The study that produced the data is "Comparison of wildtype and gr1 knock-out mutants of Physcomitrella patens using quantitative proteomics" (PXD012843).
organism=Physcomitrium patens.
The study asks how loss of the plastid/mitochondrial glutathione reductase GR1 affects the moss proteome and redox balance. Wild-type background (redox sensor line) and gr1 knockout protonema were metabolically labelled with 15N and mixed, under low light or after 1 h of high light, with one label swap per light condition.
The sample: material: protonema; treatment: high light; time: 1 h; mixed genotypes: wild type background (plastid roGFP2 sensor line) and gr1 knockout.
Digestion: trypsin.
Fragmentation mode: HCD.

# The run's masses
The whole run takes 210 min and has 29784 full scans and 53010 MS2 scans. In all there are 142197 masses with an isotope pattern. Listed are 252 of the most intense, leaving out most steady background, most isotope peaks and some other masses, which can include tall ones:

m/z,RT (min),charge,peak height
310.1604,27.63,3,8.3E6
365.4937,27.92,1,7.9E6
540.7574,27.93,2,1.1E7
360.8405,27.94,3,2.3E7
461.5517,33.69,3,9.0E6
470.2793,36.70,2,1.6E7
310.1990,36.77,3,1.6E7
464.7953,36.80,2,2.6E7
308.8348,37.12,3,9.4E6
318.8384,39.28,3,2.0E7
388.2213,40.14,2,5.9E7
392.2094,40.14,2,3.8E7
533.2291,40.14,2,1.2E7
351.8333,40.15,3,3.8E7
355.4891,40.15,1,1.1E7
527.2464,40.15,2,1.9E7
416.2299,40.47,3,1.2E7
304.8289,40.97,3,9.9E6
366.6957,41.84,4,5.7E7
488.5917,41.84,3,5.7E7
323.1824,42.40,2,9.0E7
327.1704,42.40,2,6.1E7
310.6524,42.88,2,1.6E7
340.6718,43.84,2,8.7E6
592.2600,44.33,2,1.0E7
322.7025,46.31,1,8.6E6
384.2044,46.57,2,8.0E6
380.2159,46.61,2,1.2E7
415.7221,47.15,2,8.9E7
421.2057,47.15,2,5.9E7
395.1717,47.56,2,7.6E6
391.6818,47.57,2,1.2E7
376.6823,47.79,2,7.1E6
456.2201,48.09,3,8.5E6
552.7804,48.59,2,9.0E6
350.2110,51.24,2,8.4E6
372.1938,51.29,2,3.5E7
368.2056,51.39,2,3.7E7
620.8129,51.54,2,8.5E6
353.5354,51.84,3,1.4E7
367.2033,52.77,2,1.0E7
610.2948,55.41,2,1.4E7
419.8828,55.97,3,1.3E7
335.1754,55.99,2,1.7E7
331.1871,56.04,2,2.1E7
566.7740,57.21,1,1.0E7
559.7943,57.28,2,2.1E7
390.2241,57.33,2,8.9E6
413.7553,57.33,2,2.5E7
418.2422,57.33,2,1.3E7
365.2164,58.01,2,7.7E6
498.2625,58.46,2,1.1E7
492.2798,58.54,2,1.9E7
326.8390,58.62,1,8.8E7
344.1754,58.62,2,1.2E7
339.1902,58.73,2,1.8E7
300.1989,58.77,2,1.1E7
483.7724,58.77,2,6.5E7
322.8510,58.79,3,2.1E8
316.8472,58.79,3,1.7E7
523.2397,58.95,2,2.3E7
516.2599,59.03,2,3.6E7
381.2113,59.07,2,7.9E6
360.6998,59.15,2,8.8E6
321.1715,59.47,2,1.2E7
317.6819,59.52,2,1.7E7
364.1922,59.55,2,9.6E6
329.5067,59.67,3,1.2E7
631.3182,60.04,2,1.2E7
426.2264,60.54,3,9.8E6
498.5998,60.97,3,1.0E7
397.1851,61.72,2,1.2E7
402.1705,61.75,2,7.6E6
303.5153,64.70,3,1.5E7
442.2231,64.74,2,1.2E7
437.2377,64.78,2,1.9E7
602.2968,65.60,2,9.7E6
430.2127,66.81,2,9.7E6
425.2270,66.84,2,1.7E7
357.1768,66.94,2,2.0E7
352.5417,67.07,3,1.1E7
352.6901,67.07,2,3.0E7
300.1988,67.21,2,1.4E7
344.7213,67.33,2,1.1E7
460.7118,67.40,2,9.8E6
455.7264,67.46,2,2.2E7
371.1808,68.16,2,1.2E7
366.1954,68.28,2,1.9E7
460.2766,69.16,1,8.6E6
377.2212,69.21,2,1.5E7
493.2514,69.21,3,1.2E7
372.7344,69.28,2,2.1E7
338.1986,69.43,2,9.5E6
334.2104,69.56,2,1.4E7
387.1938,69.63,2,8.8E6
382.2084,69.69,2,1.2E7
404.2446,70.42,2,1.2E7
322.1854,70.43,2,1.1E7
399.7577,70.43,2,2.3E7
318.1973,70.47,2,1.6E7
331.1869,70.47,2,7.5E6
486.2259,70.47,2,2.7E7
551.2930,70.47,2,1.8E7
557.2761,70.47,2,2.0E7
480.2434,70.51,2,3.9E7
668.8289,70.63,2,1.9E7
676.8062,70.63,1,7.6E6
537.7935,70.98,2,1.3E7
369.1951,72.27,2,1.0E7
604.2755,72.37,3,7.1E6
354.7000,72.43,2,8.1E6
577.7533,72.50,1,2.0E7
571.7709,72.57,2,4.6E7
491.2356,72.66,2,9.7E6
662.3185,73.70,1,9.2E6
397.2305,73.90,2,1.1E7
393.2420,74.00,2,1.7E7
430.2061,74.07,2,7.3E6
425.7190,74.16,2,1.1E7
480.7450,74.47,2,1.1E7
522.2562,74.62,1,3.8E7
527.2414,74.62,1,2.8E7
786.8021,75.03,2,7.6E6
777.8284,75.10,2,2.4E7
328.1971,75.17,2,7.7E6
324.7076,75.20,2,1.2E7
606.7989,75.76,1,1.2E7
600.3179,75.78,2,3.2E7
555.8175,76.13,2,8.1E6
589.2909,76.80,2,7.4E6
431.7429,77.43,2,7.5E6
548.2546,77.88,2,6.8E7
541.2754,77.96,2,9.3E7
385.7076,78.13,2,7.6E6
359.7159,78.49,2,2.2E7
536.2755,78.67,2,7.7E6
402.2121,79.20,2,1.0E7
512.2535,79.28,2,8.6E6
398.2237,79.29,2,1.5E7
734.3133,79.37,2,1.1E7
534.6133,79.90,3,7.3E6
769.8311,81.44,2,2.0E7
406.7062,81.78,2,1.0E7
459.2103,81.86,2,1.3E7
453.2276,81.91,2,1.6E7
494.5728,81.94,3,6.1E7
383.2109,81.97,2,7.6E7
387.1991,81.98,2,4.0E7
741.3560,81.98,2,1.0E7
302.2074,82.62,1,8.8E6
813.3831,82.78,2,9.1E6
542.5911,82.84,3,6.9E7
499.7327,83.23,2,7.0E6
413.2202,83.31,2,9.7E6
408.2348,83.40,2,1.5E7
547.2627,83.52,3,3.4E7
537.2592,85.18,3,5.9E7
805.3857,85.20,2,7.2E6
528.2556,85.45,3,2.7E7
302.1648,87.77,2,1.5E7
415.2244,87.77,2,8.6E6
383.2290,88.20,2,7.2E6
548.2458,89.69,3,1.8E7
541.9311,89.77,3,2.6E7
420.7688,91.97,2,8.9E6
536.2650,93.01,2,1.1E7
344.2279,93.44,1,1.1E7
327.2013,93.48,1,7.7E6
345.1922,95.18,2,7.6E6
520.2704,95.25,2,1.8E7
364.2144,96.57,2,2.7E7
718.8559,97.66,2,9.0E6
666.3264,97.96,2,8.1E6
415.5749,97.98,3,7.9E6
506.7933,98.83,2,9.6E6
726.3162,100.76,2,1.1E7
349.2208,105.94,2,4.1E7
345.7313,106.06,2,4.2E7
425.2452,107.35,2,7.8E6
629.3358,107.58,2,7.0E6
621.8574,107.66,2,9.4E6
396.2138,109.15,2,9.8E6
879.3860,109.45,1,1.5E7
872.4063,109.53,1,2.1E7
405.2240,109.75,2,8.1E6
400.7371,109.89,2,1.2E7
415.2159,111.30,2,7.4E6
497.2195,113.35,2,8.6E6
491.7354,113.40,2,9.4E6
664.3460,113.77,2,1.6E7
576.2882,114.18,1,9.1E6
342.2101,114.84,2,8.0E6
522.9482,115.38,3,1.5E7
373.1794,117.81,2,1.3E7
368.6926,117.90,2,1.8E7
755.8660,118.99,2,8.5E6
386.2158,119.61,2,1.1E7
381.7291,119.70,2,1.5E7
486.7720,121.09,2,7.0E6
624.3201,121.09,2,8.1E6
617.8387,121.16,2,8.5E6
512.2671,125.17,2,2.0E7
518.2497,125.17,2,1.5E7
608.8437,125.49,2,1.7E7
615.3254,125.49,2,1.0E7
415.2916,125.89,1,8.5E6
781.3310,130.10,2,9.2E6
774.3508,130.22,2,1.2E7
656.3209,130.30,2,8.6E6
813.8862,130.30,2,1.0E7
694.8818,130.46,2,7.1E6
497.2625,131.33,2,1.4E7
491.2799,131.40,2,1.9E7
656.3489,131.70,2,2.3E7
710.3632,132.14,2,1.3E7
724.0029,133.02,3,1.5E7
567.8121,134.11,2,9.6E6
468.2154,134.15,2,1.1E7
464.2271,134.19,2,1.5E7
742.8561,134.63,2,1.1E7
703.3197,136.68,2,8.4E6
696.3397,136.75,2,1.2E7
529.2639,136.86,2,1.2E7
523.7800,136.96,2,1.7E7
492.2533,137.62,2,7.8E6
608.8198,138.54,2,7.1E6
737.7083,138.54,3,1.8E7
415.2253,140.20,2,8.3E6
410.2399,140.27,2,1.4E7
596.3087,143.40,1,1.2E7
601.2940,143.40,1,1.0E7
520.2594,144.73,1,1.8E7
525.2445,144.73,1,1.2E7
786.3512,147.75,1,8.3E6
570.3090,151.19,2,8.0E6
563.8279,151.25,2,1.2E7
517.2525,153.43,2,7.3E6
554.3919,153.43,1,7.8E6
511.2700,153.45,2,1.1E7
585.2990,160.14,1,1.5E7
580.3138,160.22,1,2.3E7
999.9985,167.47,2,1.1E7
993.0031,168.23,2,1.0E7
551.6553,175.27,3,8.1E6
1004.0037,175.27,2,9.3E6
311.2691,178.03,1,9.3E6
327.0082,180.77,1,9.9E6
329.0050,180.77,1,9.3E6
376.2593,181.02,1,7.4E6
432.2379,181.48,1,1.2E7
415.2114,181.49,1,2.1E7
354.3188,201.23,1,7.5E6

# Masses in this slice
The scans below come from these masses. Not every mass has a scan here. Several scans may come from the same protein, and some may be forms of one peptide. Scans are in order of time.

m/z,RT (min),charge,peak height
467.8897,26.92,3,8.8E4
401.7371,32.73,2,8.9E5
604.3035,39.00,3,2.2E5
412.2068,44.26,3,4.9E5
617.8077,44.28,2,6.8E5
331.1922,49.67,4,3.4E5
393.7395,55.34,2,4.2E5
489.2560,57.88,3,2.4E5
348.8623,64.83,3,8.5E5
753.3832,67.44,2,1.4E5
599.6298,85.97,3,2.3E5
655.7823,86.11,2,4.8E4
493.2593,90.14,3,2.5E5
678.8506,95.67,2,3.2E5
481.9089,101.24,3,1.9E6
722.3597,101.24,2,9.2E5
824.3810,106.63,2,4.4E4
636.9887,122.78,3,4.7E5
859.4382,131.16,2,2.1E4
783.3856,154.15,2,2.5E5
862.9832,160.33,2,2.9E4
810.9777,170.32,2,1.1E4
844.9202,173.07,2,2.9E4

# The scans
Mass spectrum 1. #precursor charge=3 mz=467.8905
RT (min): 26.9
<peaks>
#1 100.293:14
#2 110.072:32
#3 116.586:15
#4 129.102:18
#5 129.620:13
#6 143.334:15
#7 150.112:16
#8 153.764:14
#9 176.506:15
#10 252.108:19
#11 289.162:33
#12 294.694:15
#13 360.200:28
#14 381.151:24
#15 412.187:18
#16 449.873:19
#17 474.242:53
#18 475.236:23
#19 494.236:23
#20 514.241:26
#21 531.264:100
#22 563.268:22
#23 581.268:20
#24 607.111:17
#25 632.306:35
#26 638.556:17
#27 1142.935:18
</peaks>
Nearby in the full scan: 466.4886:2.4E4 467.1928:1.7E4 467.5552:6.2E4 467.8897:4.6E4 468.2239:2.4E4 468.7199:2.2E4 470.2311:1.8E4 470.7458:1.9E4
Assignments:
289.162 y3 +GGR
360.200 y4 +A
474.242 y5 +N
531.264 y6 +G
632.306 y7 +T
252.108 b3 +GGH
381.151 b4 +E
494.236 b5 +L
581.268 b6 +S
514.241 y6-17
110.072 Imm-H
Peptide candidates:
1. GGHELSSTTGNAGGR as its M+1 isotope, probability 99%
From: Superoxide dismutase [Cu-Zn] (LOC112287048, A0A7I4EKD8)

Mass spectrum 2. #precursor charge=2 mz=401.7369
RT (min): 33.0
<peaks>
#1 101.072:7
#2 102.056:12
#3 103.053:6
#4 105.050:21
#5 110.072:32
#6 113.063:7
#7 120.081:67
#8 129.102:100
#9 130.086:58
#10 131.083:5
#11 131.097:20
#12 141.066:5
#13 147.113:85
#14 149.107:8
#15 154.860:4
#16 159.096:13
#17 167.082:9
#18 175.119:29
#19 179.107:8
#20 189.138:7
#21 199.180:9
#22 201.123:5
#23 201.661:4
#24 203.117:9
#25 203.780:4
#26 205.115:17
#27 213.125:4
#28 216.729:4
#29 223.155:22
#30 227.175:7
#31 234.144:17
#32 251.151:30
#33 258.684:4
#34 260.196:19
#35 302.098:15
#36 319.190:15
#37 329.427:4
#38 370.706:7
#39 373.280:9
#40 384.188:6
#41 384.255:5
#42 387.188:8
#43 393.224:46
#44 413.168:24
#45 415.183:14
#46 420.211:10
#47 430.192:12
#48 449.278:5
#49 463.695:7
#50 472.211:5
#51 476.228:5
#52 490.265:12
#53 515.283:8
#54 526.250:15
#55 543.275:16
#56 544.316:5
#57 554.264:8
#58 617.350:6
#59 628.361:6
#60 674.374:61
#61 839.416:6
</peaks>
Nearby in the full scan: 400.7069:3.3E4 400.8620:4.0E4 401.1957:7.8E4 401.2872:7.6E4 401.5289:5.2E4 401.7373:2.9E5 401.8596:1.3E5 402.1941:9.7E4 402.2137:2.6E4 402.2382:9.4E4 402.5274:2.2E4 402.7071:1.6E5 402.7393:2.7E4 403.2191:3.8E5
Assignments:
147.113 y1 +K
260.196 y2 +L
373.280 y3 +I
617.350 y5 +ED
674.374 y6 +G
430.192 b4
543.275 b5 +I
129.102 y1-18
130.086 y1-17
413.168 b4-17
526.250 b5-17
515.283 a5
393.224 prec-17^2
302.098 int(GED)
415.183 int(GEDI)
102.056 Imm-E
Peptide candidates:
1. KGEDILK, probability 98%
From: Remorin C-terminal domain-containing protein (PHYPA_010557, A0A2K1KC75)

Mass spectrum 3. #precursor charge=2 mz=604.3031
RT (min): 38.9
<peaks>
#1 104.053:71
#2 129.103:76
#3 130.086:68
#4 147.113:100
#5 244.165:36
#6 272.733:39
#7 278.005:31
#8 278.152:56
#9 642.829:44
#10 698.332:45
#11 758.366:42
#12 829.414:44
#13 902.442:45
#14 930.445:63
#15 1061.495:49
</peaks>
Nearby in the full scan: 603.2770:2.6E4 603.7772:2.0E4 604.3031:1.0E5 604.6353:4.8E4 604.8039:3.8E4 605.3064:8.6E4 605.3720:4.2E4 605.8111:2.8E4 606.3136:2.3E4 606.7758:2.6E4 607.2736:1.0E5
Assignments:
147.113 y1 +K
278.152 y2 +M
758.366 b6
829.414 b7 +A
930.445 b8 +T
1061.495 b9 +M
129.103 y1-18
130.086 y1-17
104.053 Imm-M
Peptide candidates:
1. RITEEEATMK, probability 90%
From: Remorin C-terminal domain-containing protein (PHYPA_010557, A0A2K1KC75)

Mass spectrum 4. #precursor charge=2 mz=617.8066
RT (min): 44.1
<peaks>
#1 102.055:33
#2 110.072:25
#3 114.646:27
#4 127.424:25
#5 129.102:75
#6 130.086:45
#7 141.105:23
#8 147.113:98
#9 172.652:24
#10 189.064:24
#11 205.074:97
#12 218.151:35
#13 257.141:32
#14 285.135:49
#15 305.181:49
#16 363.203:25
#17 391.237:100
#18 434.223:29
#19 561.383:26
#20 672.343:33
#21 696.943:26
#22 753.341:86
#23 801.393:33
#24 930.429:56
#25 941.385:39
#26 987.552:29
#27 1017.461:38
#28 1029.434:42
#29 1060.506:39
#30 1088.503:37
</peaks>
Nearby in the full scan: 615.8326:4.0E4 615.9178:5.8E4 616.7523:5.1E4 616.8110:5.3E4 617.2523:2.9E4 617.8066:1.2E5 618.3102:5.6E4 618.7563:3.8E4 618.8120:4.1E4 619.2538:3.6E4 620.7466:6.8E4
Assignments:
147.113 y1 +K
218.151 y2 +A
305.181 y3 +S
434.223 y4 +E
672.343 b5
801.393 b6 +E
930.429 b7 +E
1017.461 b8 +S
1088.503 b9 +A
129.102 y1-18
130.086 y1-17
1060.506 a9
102.055 Imm-E
Peptide candidates:
1. RVETWEESAK, probability 99%
From: Remorin C-terminal domain-containing protein (PHYPA_010557, A0A2K1KC75)

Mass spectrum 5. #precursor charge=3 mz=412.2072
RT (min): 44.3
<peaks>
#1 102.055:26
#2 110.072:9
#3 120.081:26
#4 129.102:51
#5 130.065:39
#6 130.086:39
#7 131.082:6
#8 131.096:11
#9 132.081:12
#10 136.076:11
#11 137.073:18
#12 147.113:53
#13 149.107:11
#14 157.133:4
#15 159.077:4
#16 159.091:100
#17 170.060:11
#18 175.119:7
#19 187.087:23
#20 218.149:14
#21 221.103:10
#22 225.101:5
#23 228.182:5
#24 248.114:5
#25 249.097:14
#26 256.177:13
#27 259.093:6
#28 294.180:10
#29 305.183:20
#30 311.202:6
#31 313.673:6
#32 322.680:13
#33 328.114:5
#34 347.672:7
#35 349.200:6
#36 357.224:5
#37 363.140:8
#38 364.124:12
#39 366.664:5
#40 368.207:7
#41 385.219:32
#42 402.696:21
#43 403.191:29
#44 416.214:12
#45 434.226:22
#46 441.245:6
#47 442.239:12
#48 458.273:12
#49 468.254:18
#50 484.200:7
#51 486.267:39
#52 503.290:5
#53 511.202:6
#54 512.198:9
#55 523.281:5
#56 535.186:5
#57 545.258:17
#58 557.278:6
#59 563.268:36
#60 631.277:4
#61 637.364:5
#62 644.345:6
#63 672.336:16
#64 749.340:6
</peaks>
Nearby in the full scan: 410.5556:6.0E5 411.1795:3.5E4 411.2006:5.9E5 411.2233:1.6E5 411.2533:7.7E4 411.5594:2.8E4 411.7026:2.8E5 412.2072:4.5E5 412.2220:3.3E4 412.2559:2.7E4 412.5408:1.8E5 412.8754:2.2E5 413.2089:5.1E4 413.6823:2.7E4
Same neutral mass as scan 4, at another charge and at about the same time. The peaks in common include that scan's y1, y2, y3 and y4.
Assignments:
147.113 y1 +K
218.149 y2 +A
305.183 y3 +S
434.226 y4 +E
563.268 y5 +E
749.340 y6 +W
256.177 b2 +RV
385.219 b3 +E
486.267 b4 +T
129.102 y1-18
130.086 y1-17
416.214 y4-18
545.258 y5-18
366.664 y6-17^2
120.081 b2-17^2
468.254 b4-18
228.182 a2
357.224 a3
458.273 a4
131.082 int(SA-28)
159.077 int(SA)
259.093 int(EE)
102.055 Imm-E
159.091 Imm-W
Peptide candidates:
1. RVETWEESAK, probability 99%
From: Remorin C-terminal domain-containing protein (PHYPA_010557, A0A2K1KC75)

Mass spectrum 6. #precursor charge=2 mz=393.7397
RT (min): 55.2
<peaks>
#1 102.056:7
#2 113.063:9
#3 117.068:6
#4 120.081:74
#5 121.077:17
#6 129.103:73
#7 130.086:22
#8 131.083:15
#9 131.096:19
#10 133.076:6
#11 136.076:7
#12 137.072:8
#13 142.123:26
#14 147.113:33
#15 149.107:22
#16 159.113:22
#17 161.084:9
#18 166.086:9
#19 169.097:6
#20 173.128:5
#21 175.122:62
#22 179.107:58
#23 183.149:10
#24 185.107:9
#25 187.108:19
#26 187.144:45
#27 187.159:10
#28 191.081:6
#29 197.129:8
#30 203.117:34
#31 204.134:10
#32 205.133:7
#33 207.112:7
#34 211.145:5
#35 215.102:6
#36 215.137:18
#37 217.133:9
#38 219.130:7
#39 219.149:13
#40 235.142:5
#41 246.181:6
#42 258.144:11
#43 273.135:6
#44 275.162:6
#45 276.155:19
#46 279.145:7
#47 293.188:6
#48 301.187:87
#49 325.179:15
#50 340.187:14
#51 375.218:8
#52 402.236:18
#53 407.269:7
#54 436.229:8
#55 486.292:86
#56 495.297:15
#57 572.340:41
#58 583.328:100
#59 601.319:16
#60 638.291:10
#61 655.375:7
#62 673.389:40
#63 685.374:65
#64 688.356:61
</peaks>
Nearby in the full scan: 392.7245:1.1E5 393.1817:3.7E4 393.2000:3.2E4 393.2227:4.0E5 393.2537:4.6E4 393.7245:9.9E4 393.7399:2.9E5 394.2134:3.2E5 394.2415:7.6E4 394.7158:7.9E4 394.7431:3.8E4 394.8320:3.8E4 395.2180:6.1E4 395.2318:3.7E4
Assignments:
147.113 y1 +K
204.134 y2 +G
301.187 y3 +P
402.236 y4 +T
572.340 y6 +GL
673.389 y7 +T
215.137 b2 +IT
486.292 b5 +GLT
129.103 y1-18
130.086 y1-17
187.108 y2-17
655.375 y7-18
197.129 b2-18
187.144 a2
Peptide candidates:
1. ITGLTPGK, probability 99%
From: Superoxide dismutase [Cu-Zn] (LOC112287048, A0A7I4EKD8)

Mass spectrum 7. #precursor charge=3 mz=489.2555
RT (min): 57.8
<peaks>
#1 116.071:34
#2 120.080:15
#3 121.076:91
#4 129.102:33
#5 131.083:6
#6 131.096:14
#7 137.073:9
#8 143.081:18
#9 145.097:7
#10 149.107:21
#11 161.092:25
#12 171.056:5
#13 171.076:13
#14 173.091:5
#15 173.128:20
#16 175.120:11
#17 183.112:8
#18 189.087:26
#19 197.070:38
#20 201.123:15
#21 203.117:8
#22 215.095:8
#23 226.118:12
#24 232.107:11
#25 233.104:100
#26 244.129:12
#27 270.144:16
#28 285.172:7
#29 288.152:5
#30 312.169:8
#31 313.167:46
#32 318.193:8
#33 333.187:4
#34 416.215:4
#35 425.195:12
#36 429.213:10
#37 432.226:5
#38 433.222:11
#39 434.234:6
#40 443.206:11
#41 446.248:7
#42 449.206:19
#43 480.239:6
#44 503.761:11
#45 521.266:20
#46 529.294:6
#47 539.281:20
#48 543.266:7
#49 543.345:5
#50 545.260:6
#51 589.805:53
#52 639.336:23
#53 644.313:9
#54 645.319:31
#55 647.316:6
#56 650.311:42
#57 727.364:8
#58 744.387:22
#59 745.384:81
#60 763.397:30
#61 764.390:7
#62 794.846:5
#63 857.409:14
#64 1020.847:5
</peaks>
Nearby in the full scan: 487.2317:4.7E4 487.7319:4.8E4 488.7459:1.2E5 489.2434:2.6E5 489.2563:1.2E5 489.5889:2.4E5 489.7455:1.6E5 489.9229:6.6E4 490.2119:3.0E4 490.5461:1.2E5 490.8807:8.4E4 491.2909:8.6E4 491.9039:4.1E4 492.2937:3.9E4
Assignments:
175.120 y1 +R
333.187 y3 +AS
434.234 y4 +T
521.266 y5 +S
650.311 y6 +E
763.397 y7 +L
446.248 y8^2 +K
503.761 y9^2 +D
539.281 y10^2 +A
589.805 y11^2 +T
639.336 y12^2 +V
189.087 b2 +ST
288.152 b3 +V
745.384 y7-18
171.076 b2-18
270.144 b3-18
161.092 a2
416.215 int(TADK)
Peptide candidates:
1. STVTADKLESTASR, probability 99%
From: 60S ribosomal protein L27 (LOC112292067, A9SIT7)

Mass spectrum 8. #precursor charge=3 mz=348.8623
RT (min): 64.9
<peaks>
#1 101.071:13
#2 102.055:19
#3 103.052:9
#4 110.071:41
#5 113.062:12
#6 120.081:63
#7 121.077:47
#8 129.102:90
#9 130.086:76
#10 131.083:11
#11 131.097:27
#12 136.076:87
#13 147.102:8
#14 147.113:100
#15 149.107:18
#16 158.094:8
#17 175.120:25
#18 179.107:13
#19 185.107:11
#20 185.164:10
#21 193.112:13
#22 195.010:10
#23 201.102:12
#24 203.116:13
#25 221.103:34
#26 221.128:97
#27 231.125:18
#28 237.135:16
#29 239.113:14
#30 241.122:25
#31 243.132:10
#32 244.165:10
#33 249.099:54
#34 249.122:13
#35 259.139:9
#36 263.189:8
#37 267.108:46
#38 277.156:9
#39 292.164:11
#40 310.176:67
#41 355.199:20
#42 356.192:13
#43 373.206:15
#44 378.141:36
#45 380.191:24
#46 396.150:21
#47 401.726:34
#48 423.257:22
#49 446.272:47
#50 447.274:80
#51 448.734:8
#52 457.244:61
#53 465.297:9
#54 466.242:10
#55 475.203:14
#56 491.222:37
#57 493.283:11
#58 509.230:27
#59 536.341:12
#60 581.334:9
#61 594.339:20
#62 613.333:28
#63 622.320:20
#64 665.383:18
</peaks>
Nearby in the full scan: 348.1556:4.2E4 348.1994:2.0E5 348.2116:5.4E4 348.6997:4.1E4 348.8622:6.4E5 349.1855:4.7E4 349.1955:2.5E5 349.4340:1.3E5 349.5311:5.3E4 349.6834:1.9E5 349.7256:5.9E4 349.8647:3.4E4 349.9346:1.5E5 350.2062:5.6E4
Assignments:
147.113 y1 +K
310.176 y2 +Y
423.257 y3 +L
536.341 y4 +L
665.383 y5 +E
401.726 y6^2 +H
466.242 y7^2 +E
243.132 b2 +IE
380.191 b3 +H
509.230 b4 +E
622.320 b5 +L
129.102 y1-18
130.086 y1-17
292.164 y2-18
457.244 y7-18^2
491.222 b4-18
378.141 int(EHE-18)
396.150 int(EHE)
102.055 Imm-E
110.071 Imm-H
136.076 Imm-Y
Peptide candidates:
1. IEHELLYK, probability 99%
From: Remorin C-terminal domain-containing protein (PHYPA_010557, A0A2K1KC75)

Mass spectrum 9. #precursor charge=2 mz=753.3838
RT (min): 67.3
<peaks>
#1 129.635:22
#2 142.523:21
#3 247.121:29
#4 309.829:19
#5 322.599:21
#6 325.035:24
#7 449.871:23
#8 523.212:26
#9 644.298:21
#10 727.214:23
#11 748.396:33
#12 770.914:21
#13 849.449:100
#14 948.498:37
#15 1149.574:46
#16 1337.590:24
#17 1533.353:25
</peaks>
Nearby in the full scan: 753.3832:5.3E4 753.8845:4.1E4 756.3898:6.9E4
Assignments:
748.396 y8
849.449 y9 +T
948.498 y10 +V
1149.574 y12 +SN
Peptide candidates:
1. VGEASNVTSSSGGVVR, probability 90%
From: DUF1995 domain-containing protein (A0A7I4B9S5)

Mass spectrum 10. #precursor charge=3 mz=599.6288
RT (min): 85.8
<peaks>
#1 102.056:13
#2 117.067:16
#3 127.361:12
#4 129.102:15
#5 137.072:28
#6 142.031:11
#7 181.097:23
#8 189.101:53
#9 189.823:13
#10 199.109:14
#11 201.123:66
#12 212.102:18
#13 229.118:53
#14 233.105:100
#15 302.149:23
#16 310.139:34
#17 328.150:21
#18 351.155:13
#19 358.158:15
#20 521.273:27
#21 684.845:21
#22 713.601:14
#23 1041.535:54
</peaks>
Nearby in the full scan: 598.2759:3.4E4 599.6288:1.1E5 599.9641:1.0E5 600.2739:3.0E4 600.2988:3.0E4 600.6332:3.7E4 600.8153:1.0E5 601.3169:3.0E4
Assignments:
212.102 y3^2 +M[+15.9949]EK
1041.535 y9
521.273 y9^2
684.845 y12^2 +PTE
229.118 b2 +VE
358.158 b3 +E
129.102 y1-18
201.123 a2
310.139 int(PTE-18)
328.150 int(PTE)
102.056 Imm-E
Peptide candidates:
1. VEEAPTEPGTIIHM[+15.9949]EK, probability 90%
From: Remorin C-terminal domain-containing protein (PHYPA_010557, A0A2K1KC75)

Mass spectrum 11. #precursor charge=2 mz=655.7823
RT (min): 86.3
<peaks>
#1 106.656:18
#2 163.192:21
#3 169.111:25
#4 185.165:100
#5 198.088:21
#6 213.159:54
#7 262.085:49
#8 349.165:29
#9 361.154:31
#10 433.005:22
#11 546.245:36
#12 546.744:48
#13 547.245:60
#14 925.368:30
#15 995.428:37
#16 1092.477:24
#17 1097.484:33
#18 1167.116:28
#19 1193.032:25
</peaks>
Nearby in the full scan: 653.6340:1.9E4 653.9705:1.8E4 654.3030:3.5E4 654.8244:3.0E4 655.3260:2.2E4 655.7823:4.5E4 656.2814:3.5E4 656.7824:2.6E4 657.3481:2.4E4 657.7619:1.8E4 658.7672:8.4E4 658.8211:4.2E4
Assignments: no ion series assigned
Peptide candidates: none found

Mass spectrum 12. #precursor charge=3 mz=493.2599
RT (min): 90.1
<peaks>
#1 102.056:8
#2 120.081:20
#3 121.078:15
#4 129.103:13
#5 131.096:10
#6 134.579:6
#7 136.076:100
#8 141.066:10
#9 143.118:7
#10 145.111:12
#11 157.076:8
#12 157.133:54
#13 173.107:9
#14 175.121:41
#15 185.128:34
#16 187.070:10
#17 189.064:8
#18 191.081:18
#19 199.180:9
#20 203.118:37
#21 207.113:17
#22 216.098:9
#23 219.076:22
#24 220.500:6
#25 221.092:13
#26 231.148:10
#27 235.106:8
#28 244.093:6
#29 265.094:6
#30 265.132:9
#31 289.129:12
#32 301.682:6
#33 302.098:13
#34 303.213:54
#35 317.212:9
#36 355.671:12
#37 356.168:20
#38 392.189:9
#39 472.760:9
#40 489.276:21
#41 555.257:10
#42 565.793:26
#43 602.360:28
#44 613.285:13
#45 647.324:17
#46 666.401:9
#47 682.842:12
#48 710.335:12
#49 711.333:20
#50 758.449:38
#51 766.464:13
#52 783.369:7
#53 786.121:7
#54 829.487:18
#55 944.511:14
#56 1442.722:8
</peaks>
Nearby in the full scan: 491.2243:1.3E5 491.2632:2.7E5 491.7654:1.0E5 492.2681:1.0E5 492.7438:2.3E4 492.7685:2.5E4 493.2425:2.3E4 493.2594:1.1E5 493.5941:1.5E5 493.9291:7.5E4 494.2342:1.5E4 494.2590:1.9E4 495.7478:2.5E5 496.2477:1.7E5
Assignments:
175.121 y1 +R
303.213 y2 +K
489.276 y4 +AD
602.360 y5 +L
301.682 y5^2
758.449 y7 +GV
829.487 y8 +A
944.511 y9 +D
472.760 y9^2
565.793 y11^2 +GE
647.324 y12^2 +Y
682.842 y13^2 +A
185.128 b2 +LA
157.133 a2
187.070 int(GE)
207.113 int(AY-28)
221.092 int(YG)
235.106 int(AY)
244.093 int(DAG)
302.098 int(GED)
102.056 Imm-E
136.076 Imm-Y
Peptide candidates:
1. LAYGEDAGVLADKR, probability 99%
From: Aspartate aminotransferase (LOC112290797, A9TG09)

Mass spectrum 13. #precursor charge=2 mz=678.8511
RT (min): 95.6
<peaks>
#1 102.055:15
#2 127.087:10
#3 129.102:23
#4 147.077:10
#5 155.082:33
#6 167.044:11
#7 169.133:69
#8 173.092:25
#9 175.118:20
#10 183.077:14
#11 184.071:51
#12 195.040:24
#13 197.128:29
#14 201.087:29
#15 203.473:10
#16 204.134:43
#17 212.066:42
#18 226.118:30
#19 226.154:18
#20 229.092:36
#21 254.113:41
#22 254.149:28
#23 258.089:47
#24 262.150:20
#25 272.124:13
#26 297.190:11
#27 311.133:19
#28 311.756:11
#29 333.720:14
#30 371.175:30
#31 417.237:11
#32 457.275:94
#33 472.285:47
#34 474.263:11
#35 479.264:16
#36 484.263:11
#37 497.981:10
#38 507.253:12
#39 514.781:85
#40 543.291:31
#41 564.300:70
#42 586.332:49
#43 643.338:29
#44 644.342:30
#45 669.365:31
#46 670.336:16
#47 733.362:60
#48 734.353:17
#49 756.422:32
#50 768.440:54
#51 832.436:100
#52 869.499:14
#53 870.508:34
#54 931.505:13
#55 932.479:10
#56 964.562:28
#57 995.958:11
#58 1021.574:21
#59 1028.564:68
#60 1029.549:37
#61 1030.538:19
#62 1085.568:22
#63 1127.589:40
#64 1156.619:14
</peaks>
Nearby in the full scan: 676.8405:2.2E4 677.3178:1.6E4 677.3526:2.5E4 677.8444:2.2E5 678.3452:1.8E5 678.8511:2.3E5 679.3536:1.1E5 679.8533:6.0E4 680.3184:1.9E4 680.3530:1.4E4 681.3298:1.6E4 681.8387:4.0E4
Assignments:
175.118 y1 +R
262.150 y2 +S
472.285 y4 +PI
586.332 y5 +N
733.362 y6 +M[+15.9949]
832.436 y7 +V
931.505 y8 +V
1028.564 y9 +P
514.781 y9^2
1085.568 y10 +G
543.291 y10^2
1156.619 y11 +A
201.087 b2 +EA
272.124 b3 +A
669.365 y6-64
768.440 y7-64
964.562 y9-64
1021.574 y10-64
183.077 b2-18
254.113 b3-18
311.133 b4-18
507.253 b6-18
102.055 a1
173.092 a2
670.336 prec-17^2
226.118 int(AGP)
254.149 int(GPV)
Peptide candidates:
1. EAAGPVVM[+15.9949]NPISR, probability 99%
From: Uncharacterized protein (LOC112294047, A0A2K1J348)

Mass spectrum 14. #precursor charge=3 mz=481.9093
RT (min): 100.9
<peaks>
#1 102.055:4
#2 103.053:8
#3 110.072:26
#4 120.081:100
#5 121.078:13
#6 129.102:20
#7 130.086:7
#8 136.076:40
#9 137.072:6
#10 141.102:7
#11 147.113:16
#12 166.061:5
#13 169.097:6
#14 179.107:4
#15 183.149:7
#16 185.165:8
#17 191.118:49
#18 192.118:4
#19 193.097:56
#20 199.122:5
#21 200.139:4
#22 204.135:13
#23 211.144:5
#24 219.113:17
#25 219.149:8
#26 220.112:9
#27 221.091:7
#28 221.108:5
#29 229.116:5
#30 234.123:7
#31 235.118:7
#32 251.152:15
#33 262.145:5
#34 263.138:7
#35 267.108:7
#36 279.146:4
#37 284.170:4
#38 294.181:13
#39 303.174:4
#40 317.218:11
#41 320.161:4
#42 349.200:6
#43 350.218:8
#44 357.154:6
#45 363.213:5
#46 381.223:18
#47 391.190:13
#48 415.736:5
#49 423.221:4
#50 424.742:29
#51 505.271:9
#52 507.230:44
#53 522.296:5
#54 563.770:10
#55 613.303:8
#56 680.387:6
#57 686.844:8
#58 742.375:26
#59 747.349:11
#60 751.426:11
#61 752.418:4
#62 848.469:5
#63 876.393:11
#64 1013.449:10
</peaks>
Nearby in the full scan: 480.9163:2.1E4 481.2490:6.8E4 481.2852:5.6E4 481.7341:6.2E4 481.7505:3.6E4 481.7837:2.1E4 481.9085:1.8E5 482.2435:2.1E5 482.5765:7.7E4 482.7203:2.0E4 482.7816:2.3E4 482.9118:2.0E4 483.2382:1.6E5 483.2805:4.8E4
Assignments:
147.113 y1 +K
204.135 y2 +G
317.218 y3 +L
747.349 y7
876.393 y8 +E
1013.449 y9 +H
507.230 y9^2
563.770 y10^2 +I
613.303 y11^2 +V
686.844 y12^2 +F
219.113 b2 +AF
129.102 y1-18
130.086 y1-17
191.118 a2
229.116 int(DL)
251.152 int(IH)
267.108 int(HE)
350.218 int(VIH)
102.055 Imm-E
110.072 Imm-H
120.081 Imm-F
Peptide candidates:
1. AFVIHEAEDDLGK, probability 99%
From: Superoxide dismutase [Cu-Zn] (LOC112287048, A0A7I4EKD8)

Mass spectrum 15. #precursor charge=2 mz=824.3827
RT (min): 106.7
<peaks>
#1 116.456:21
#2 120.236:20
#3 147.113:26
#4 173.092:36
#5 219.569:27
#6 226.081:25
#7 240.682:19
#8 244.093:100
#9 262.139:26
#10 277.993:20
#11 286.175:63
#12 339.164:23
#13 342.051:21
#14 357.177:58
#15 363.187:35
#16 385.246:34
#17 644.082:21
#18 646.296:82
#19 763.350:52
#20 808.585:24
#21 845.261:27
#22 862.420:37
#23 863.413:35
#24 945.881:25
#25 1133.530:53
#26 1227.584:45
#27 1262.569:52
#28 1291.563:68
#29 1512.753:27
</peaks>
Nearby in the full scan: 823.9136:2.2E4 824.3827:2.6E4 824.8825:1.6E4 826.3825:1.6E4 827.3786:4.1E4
Assignments:
147.113 y1 +K
262.139 y2 +D
363.187 y3 +T
646.296 y12^2
244.093 b2 +QD
357.177 b3 +L
1227.584 y12-64
226.081 b2-18
339.164 b3-18
Peptide candidates:
1. QDLPDAM[+15.9949]NAAEITDK, probability 90%
From: ADP-ribosylation factor (LOC112281702, A0A7I4DKI1) (or a close relative)
Probable second peptide in the scan: TAIVEGDVVGGTC[+57.0215]VNR (2+), giving b2 173.092, b3 286.175, b4 385.246, y7 763.350, y8 862.420, y11 1133.530

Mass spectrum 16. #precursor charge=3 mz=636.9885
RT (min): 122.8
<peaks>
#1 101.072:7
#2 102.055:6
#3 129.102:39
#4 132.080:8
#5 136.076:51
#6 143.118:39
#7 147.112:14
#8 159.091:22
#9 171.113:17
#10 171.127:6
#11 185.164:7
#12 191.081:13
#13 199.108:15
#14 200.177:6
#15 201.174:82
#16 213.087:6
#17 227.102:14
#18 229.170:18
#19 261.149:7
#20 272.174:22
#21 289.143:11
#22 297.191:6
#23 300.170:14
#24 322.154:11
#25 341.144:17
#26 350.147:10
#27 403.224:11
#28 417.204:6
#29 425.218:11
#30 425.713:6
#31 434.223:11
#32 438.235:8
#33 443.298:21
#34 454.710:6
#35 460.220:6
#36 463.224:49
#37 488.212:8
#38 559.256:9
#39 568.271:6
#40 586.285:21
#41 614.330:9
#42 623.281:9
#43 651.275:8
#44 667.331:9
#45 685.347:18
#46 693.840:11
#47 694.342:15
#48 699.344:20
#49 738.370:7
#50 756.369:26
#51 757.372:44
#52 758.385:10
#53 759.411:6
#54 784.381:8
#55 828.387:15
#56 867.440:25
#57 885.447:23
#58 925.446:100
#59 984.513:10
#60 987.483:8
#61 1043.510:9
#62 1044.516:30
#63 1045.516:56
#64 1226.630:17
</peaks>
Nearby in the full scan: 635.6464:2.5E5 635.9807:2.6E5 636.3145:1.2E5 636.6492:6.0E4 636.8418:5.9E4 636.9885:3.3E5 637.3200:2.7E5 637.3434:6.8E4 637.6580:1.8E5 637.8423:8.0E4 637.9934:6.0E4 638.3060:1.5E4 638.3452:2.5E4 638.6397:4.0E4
Assignments:
147.112 y1 +K
438.235 y3 +YQ
699.344 y5 +NF
828.387 y6 +E
925.446 y7 +P
463.224 y7^2
300.170 b2 +WI
885.447 b8
984.513 b9 +V
129.102 y1-18
568.271 y4-17
454.710 y7-17^2
867.440 b8-18
434.223 b8-18^2
272.174 a2
341.144 int(PEN)
488.212 int(PENF)
651.275 int(PENFY)
101.072 Imm-Q
102.055 Imm-E
136.076 Imm-Y
159.091 Imm-W
Peptide candidates:
1. WIKPDGSTVPENFYQK, probability 90%
From: Phytocyanin domain-containing protein (LOC112279538, A0A2K1KVZ2)

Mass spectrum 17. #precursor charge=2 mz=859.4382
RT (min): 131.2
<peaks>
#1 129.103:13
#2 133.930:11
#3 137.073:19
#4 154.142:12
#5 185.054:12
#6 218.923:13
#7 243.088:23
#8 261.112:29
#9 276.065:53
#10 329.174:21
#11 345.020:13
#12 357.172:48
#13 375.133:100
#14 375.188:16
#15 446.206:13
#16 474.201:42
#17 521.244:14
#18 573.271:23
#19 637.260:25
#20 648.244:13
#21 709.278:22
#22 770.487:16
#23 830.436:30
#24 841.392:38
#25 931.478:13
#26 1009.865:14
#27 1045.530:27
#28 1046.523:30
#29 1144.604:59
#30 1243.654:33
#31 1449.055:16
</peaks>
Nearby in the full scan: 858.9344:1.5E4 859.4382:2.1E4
Assignments:
830.436 y7
931.478 y8 +T
1045.530 y9 +N
1144.604 y10 +V
1243.654 y11 +V
276.065 b2 +C[+57.0215]D
375.133 b3 +V
474.201 b4 +V
573.271 b5 +V
446.206 a4
Peptide candidates:
1. C[+57.0215]DVVVVNTPLTDQTR as its M+1 isotope, probability 99%
From: Formate dehydrogenase, mitochondrial (LOC112293912, A0A7I4B448)

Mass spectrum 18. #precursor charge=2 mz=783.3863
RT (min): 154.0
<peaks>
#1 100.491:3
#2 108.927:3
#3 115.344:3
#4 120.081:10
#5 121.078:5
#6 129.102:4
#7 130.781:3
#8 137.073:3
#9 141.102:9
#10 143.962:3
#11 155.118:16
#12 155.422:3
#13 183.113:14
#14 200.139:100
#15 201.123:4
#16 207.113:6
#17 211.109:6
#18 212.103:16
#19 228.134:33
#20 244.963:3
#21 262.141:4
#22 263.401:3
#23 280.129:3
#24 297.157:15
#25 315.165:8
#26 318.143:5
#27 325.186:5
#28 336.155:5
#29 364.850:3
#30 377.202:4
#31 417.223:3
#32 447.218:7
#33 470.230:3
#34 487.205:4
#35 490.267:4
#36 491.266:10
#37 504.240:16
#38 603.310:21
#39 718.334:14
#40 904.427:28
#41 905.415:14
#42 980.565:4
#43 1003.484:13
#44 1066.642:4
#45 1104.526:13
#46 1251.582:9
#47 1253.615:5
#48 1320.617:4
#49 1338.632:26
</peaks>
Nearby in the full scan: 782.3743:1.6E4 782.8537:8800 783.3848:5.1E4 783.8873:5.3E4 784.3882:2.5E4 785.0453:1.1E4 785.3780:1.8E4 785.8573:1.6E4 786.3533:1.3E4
Assignments:
262.141 y2 +DK
447.218 y4 +GQ
504.240 y5 +G
603.310 y6 +V
718.334 y7 +D
904.427 y8 +W
1003.484 y9 +V
1104.526 y10 +T
1251.582 y11 +F
1338.632 y12 +S
228.134 b2 +NI
315.165 b3 +S
129.102 y1-18
487.205 y5-17
1320.617 y12-18
211.109 b2-17
297.157 b3-18
200.139 a2
183.113 int(IS-18)
201.123 int(IS)
318.143 int(SFT-18)
336.155 int(SFT)
120.081 Imm-F
Peptide candidates:
1. NISFTVWDVGGQDK, probability 99%
From: ADP-ribosylation factor (LOC112281702, A0A7I4DKI1)

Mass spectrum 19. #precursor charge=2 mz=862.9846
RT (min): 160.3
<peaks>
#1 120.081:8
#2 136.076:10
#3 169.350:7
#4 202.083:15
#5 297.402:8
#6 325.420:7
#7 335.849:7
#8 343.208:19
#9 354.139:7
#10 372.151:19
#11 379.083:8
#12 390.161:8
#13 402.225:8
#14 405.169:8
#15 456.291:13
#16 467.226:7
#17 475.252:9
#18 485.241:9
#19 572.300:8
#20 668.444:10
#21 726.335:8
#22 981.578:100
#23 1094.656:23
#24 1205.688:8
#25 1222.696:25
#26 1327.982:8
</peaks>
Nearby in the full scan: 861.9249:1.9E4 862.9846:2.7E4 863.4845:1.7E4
Assignments:
343.208 y3 +PAR
456.291 y4 +L
668.444 y6 +LV
981.578 y9 +PTD
1094.656 y10 +L
202.083 b2 +SN
390.161 b4 +ST
1205.688 y11-17
372.151 b4-18
485.241 b5-18
Peptide candidates:
1. SNSTIQLPTDLVLPAR, probability 99%
From: Peroxiredoxin-like 2A (LOC112282170, A0A2K1KJG9)

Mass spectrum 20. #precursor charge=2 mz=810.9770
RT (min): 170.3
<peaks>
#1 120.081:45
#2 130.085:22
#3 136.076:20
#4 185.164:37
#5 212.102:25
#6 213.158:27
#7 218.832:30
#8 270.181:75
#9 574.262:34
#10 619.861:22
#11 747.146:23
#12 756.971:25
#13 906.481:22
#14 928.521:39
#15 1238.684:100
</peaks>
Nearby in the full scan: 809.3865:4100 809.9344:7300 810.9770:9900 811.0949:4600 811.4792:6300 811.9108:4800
Assignments:
928.521 y8
1238.684 y11 +PNV
213.158 b2 +VL
270.181 b3 +G
185.164 a2
212.102 int(PN)
Peptide candidates:
1. VLGLPNVELIGINNR, probability 90%
From: indole-3-glycerol-phosphate synthase (LOC112288009, A0A2K1K0H2)

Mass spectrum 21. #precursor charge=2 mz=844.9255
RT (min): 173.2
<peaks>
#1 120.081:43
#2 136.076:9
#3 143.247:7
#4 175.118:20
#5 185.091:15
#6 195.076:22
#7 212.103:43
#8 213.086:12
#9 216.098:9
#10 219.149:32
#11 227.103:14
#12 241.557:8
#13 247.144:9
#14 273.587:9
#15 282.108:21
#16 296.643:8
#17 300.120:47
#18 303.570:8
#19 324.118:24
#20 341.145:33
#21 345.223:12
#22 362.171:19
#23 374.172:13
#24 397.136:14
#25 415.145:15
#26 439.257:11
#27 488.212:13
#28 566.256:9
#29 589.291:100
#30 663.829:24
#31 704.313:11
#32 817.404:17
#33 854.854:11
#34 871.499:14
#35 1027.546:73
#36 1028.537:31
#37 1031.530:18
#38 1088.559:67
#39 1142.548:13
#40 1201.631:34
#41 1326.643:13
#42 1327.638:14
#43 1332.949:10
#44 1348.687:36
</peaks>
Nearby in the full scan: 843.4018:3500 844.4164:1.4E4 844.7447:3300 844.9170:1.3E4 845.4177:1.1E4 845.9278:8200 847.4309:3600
Assignments:
175.118 y1 +R
345.223 y3 +GI
871.499 y8
1031.530 y9 +C[+57.0215]
1088.559 y10 +G
1201.631 y11 +L
1348.687 y12 +F
212.103 b2 +NP
341.145 b3 +E
488.212 b4 +F
195.076 b2-17
324.118 b3-17
374.172 int(PEF)
120.081 Imm-F
Peptide candidates:
1. NPEFLGC[+57.0215]VENALGIR, probability 99%
From: Formate dehydrogenase, mitochondrial (LOC112293912, A0A7I4B448)

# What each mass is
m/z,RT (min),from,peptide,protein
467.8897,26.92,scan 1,GGHELSSTTGNAGGR as its M+1 isotope,Superoxide dismutase [Cu-Zn] (A0A7I4EKD8)
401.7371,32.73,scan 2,KGEDILK,Remorin C-terminal domain-containing protein (A0A2K1KC75)
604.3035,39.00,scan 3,RITEEEATMK,Remorin C-terminal domain-containing protein (A0A2K1KC75)
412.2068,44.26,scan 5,RVETWEESAK,Remorin C-terminal domain-containing protein (A0A2K1KC75)
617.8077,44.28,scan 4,RVETWEESAK,Remorin C-terminal domain-containing protein (A0A2K1KC75)
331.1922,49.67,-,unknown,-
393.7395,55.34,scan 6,ITGLTPGK,Superoxide dismutase [Cu-Zn] (A0A7I4EKD8)
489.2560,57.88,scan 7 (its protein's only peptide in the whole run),STVTADKLESTASR,60S ribosomal protein L27 (A9SIT7) (rests on one peptide)
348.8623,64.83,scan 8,IEHELLYK,Remorin C-terminal domain-containing protein (A0A2K1KC75)
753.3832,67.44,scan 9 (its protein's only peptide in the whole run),VGEASNVTSSSGGVVR,DUF1995 domain-containing protein (A0A7I4B9S5) (rests on one peptide)
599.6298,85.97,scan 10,VEEAPTEPGTIIHM[+15.9949]EK,Remorin C-terminal domain-containing protein (A0A2K1KC75)
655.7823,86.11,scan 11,unknown,-
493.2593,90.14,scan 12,LAYGEDAGVLADKR,Aspartate aminotransferase (A9TG09)
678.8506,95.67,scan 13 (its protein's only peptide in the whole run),EAAGPVVM[+15.9949]NPISR,Uncharacterized protein (A0A2K1J348) (rests on one peptide)
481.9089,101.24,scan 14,AFVIHEAEDDLGK,Superoxide dismutase [Cu-Zn] (A0A7I4EKD8)
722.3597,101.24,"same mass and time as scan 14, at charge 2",AFVIHEAEDDLGK,Superoxide dismutase [Cu-Zn] (A0A7I4EKD8)
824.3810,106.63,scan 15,QDLPDAM[+15.9949]NAAEITDK,ADP-ribosylation factor (A0A7I4DKI1) (or a close relative)
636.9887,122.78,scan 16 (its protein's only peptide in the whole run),WIKPDGSTVPENFYQK,Phytocyanin domain-containing protein (A0A2K1KVZ2) (rests on one peptide)
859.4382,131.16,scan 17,C[+57.0215]DVVVVNTPLTDQTR as its M+1 isotope,"Formate dehydrogenase, mitochondrial (A0A7I4B448)"
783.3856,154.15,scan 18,NISFTVWDVGGQDK,ADP-ribosylation factor (A0A7I4DKI1)
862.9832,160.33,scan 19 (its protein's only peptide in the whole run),SNSTIQLPTDLVLPAR,Peroxiredoxin-like 2A (A0A2K1KJG9) (rests on one peptide)
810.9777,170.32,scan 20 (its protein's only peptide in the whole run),VLGLPNVELIGINNR,indole-3-glycerol-phosphate synthase (A0A2K1K0H2) (rests on one peptide)
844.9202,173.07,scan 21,NPEFLGC[+57.0215]VENALGIR,"Formate dehydrogenase, mitochondrial (A0A7I4B448)"

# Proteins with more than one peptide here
- Scans 1, 6 and 14: 3 peptides of Superoxide dismutase [Cu-Zn] (LOC112287048, A0A7I4EKD8). These scans cover residues 87-94 and 184-211 of its 222 residues.
- Scans 2, 3, 4, 5, 8 and 10: 5 peptides of Remorin C-terminal domain-containing protein (PHYPA_010557, A0A2K1KC75). These scans cover residues 153-168, 173-190, 203-212 and 259-265 of its 288 residues.
- Scans 15 and 18: 2 peptides of ADP-ribosylation factor (LOC112281702, A0A7I4DKI1). These scans cover residues 60-73 and 128-142 of its 187 residues. 1 of the peptides could also come from a close relative.
- Scans 17 and 21: 2 peptides of Formate dehydrogenase, mitochondrial (LOC112293912, A0A7I4B448). These scans cover residues 70-84 and 273-287 of its 403 residues.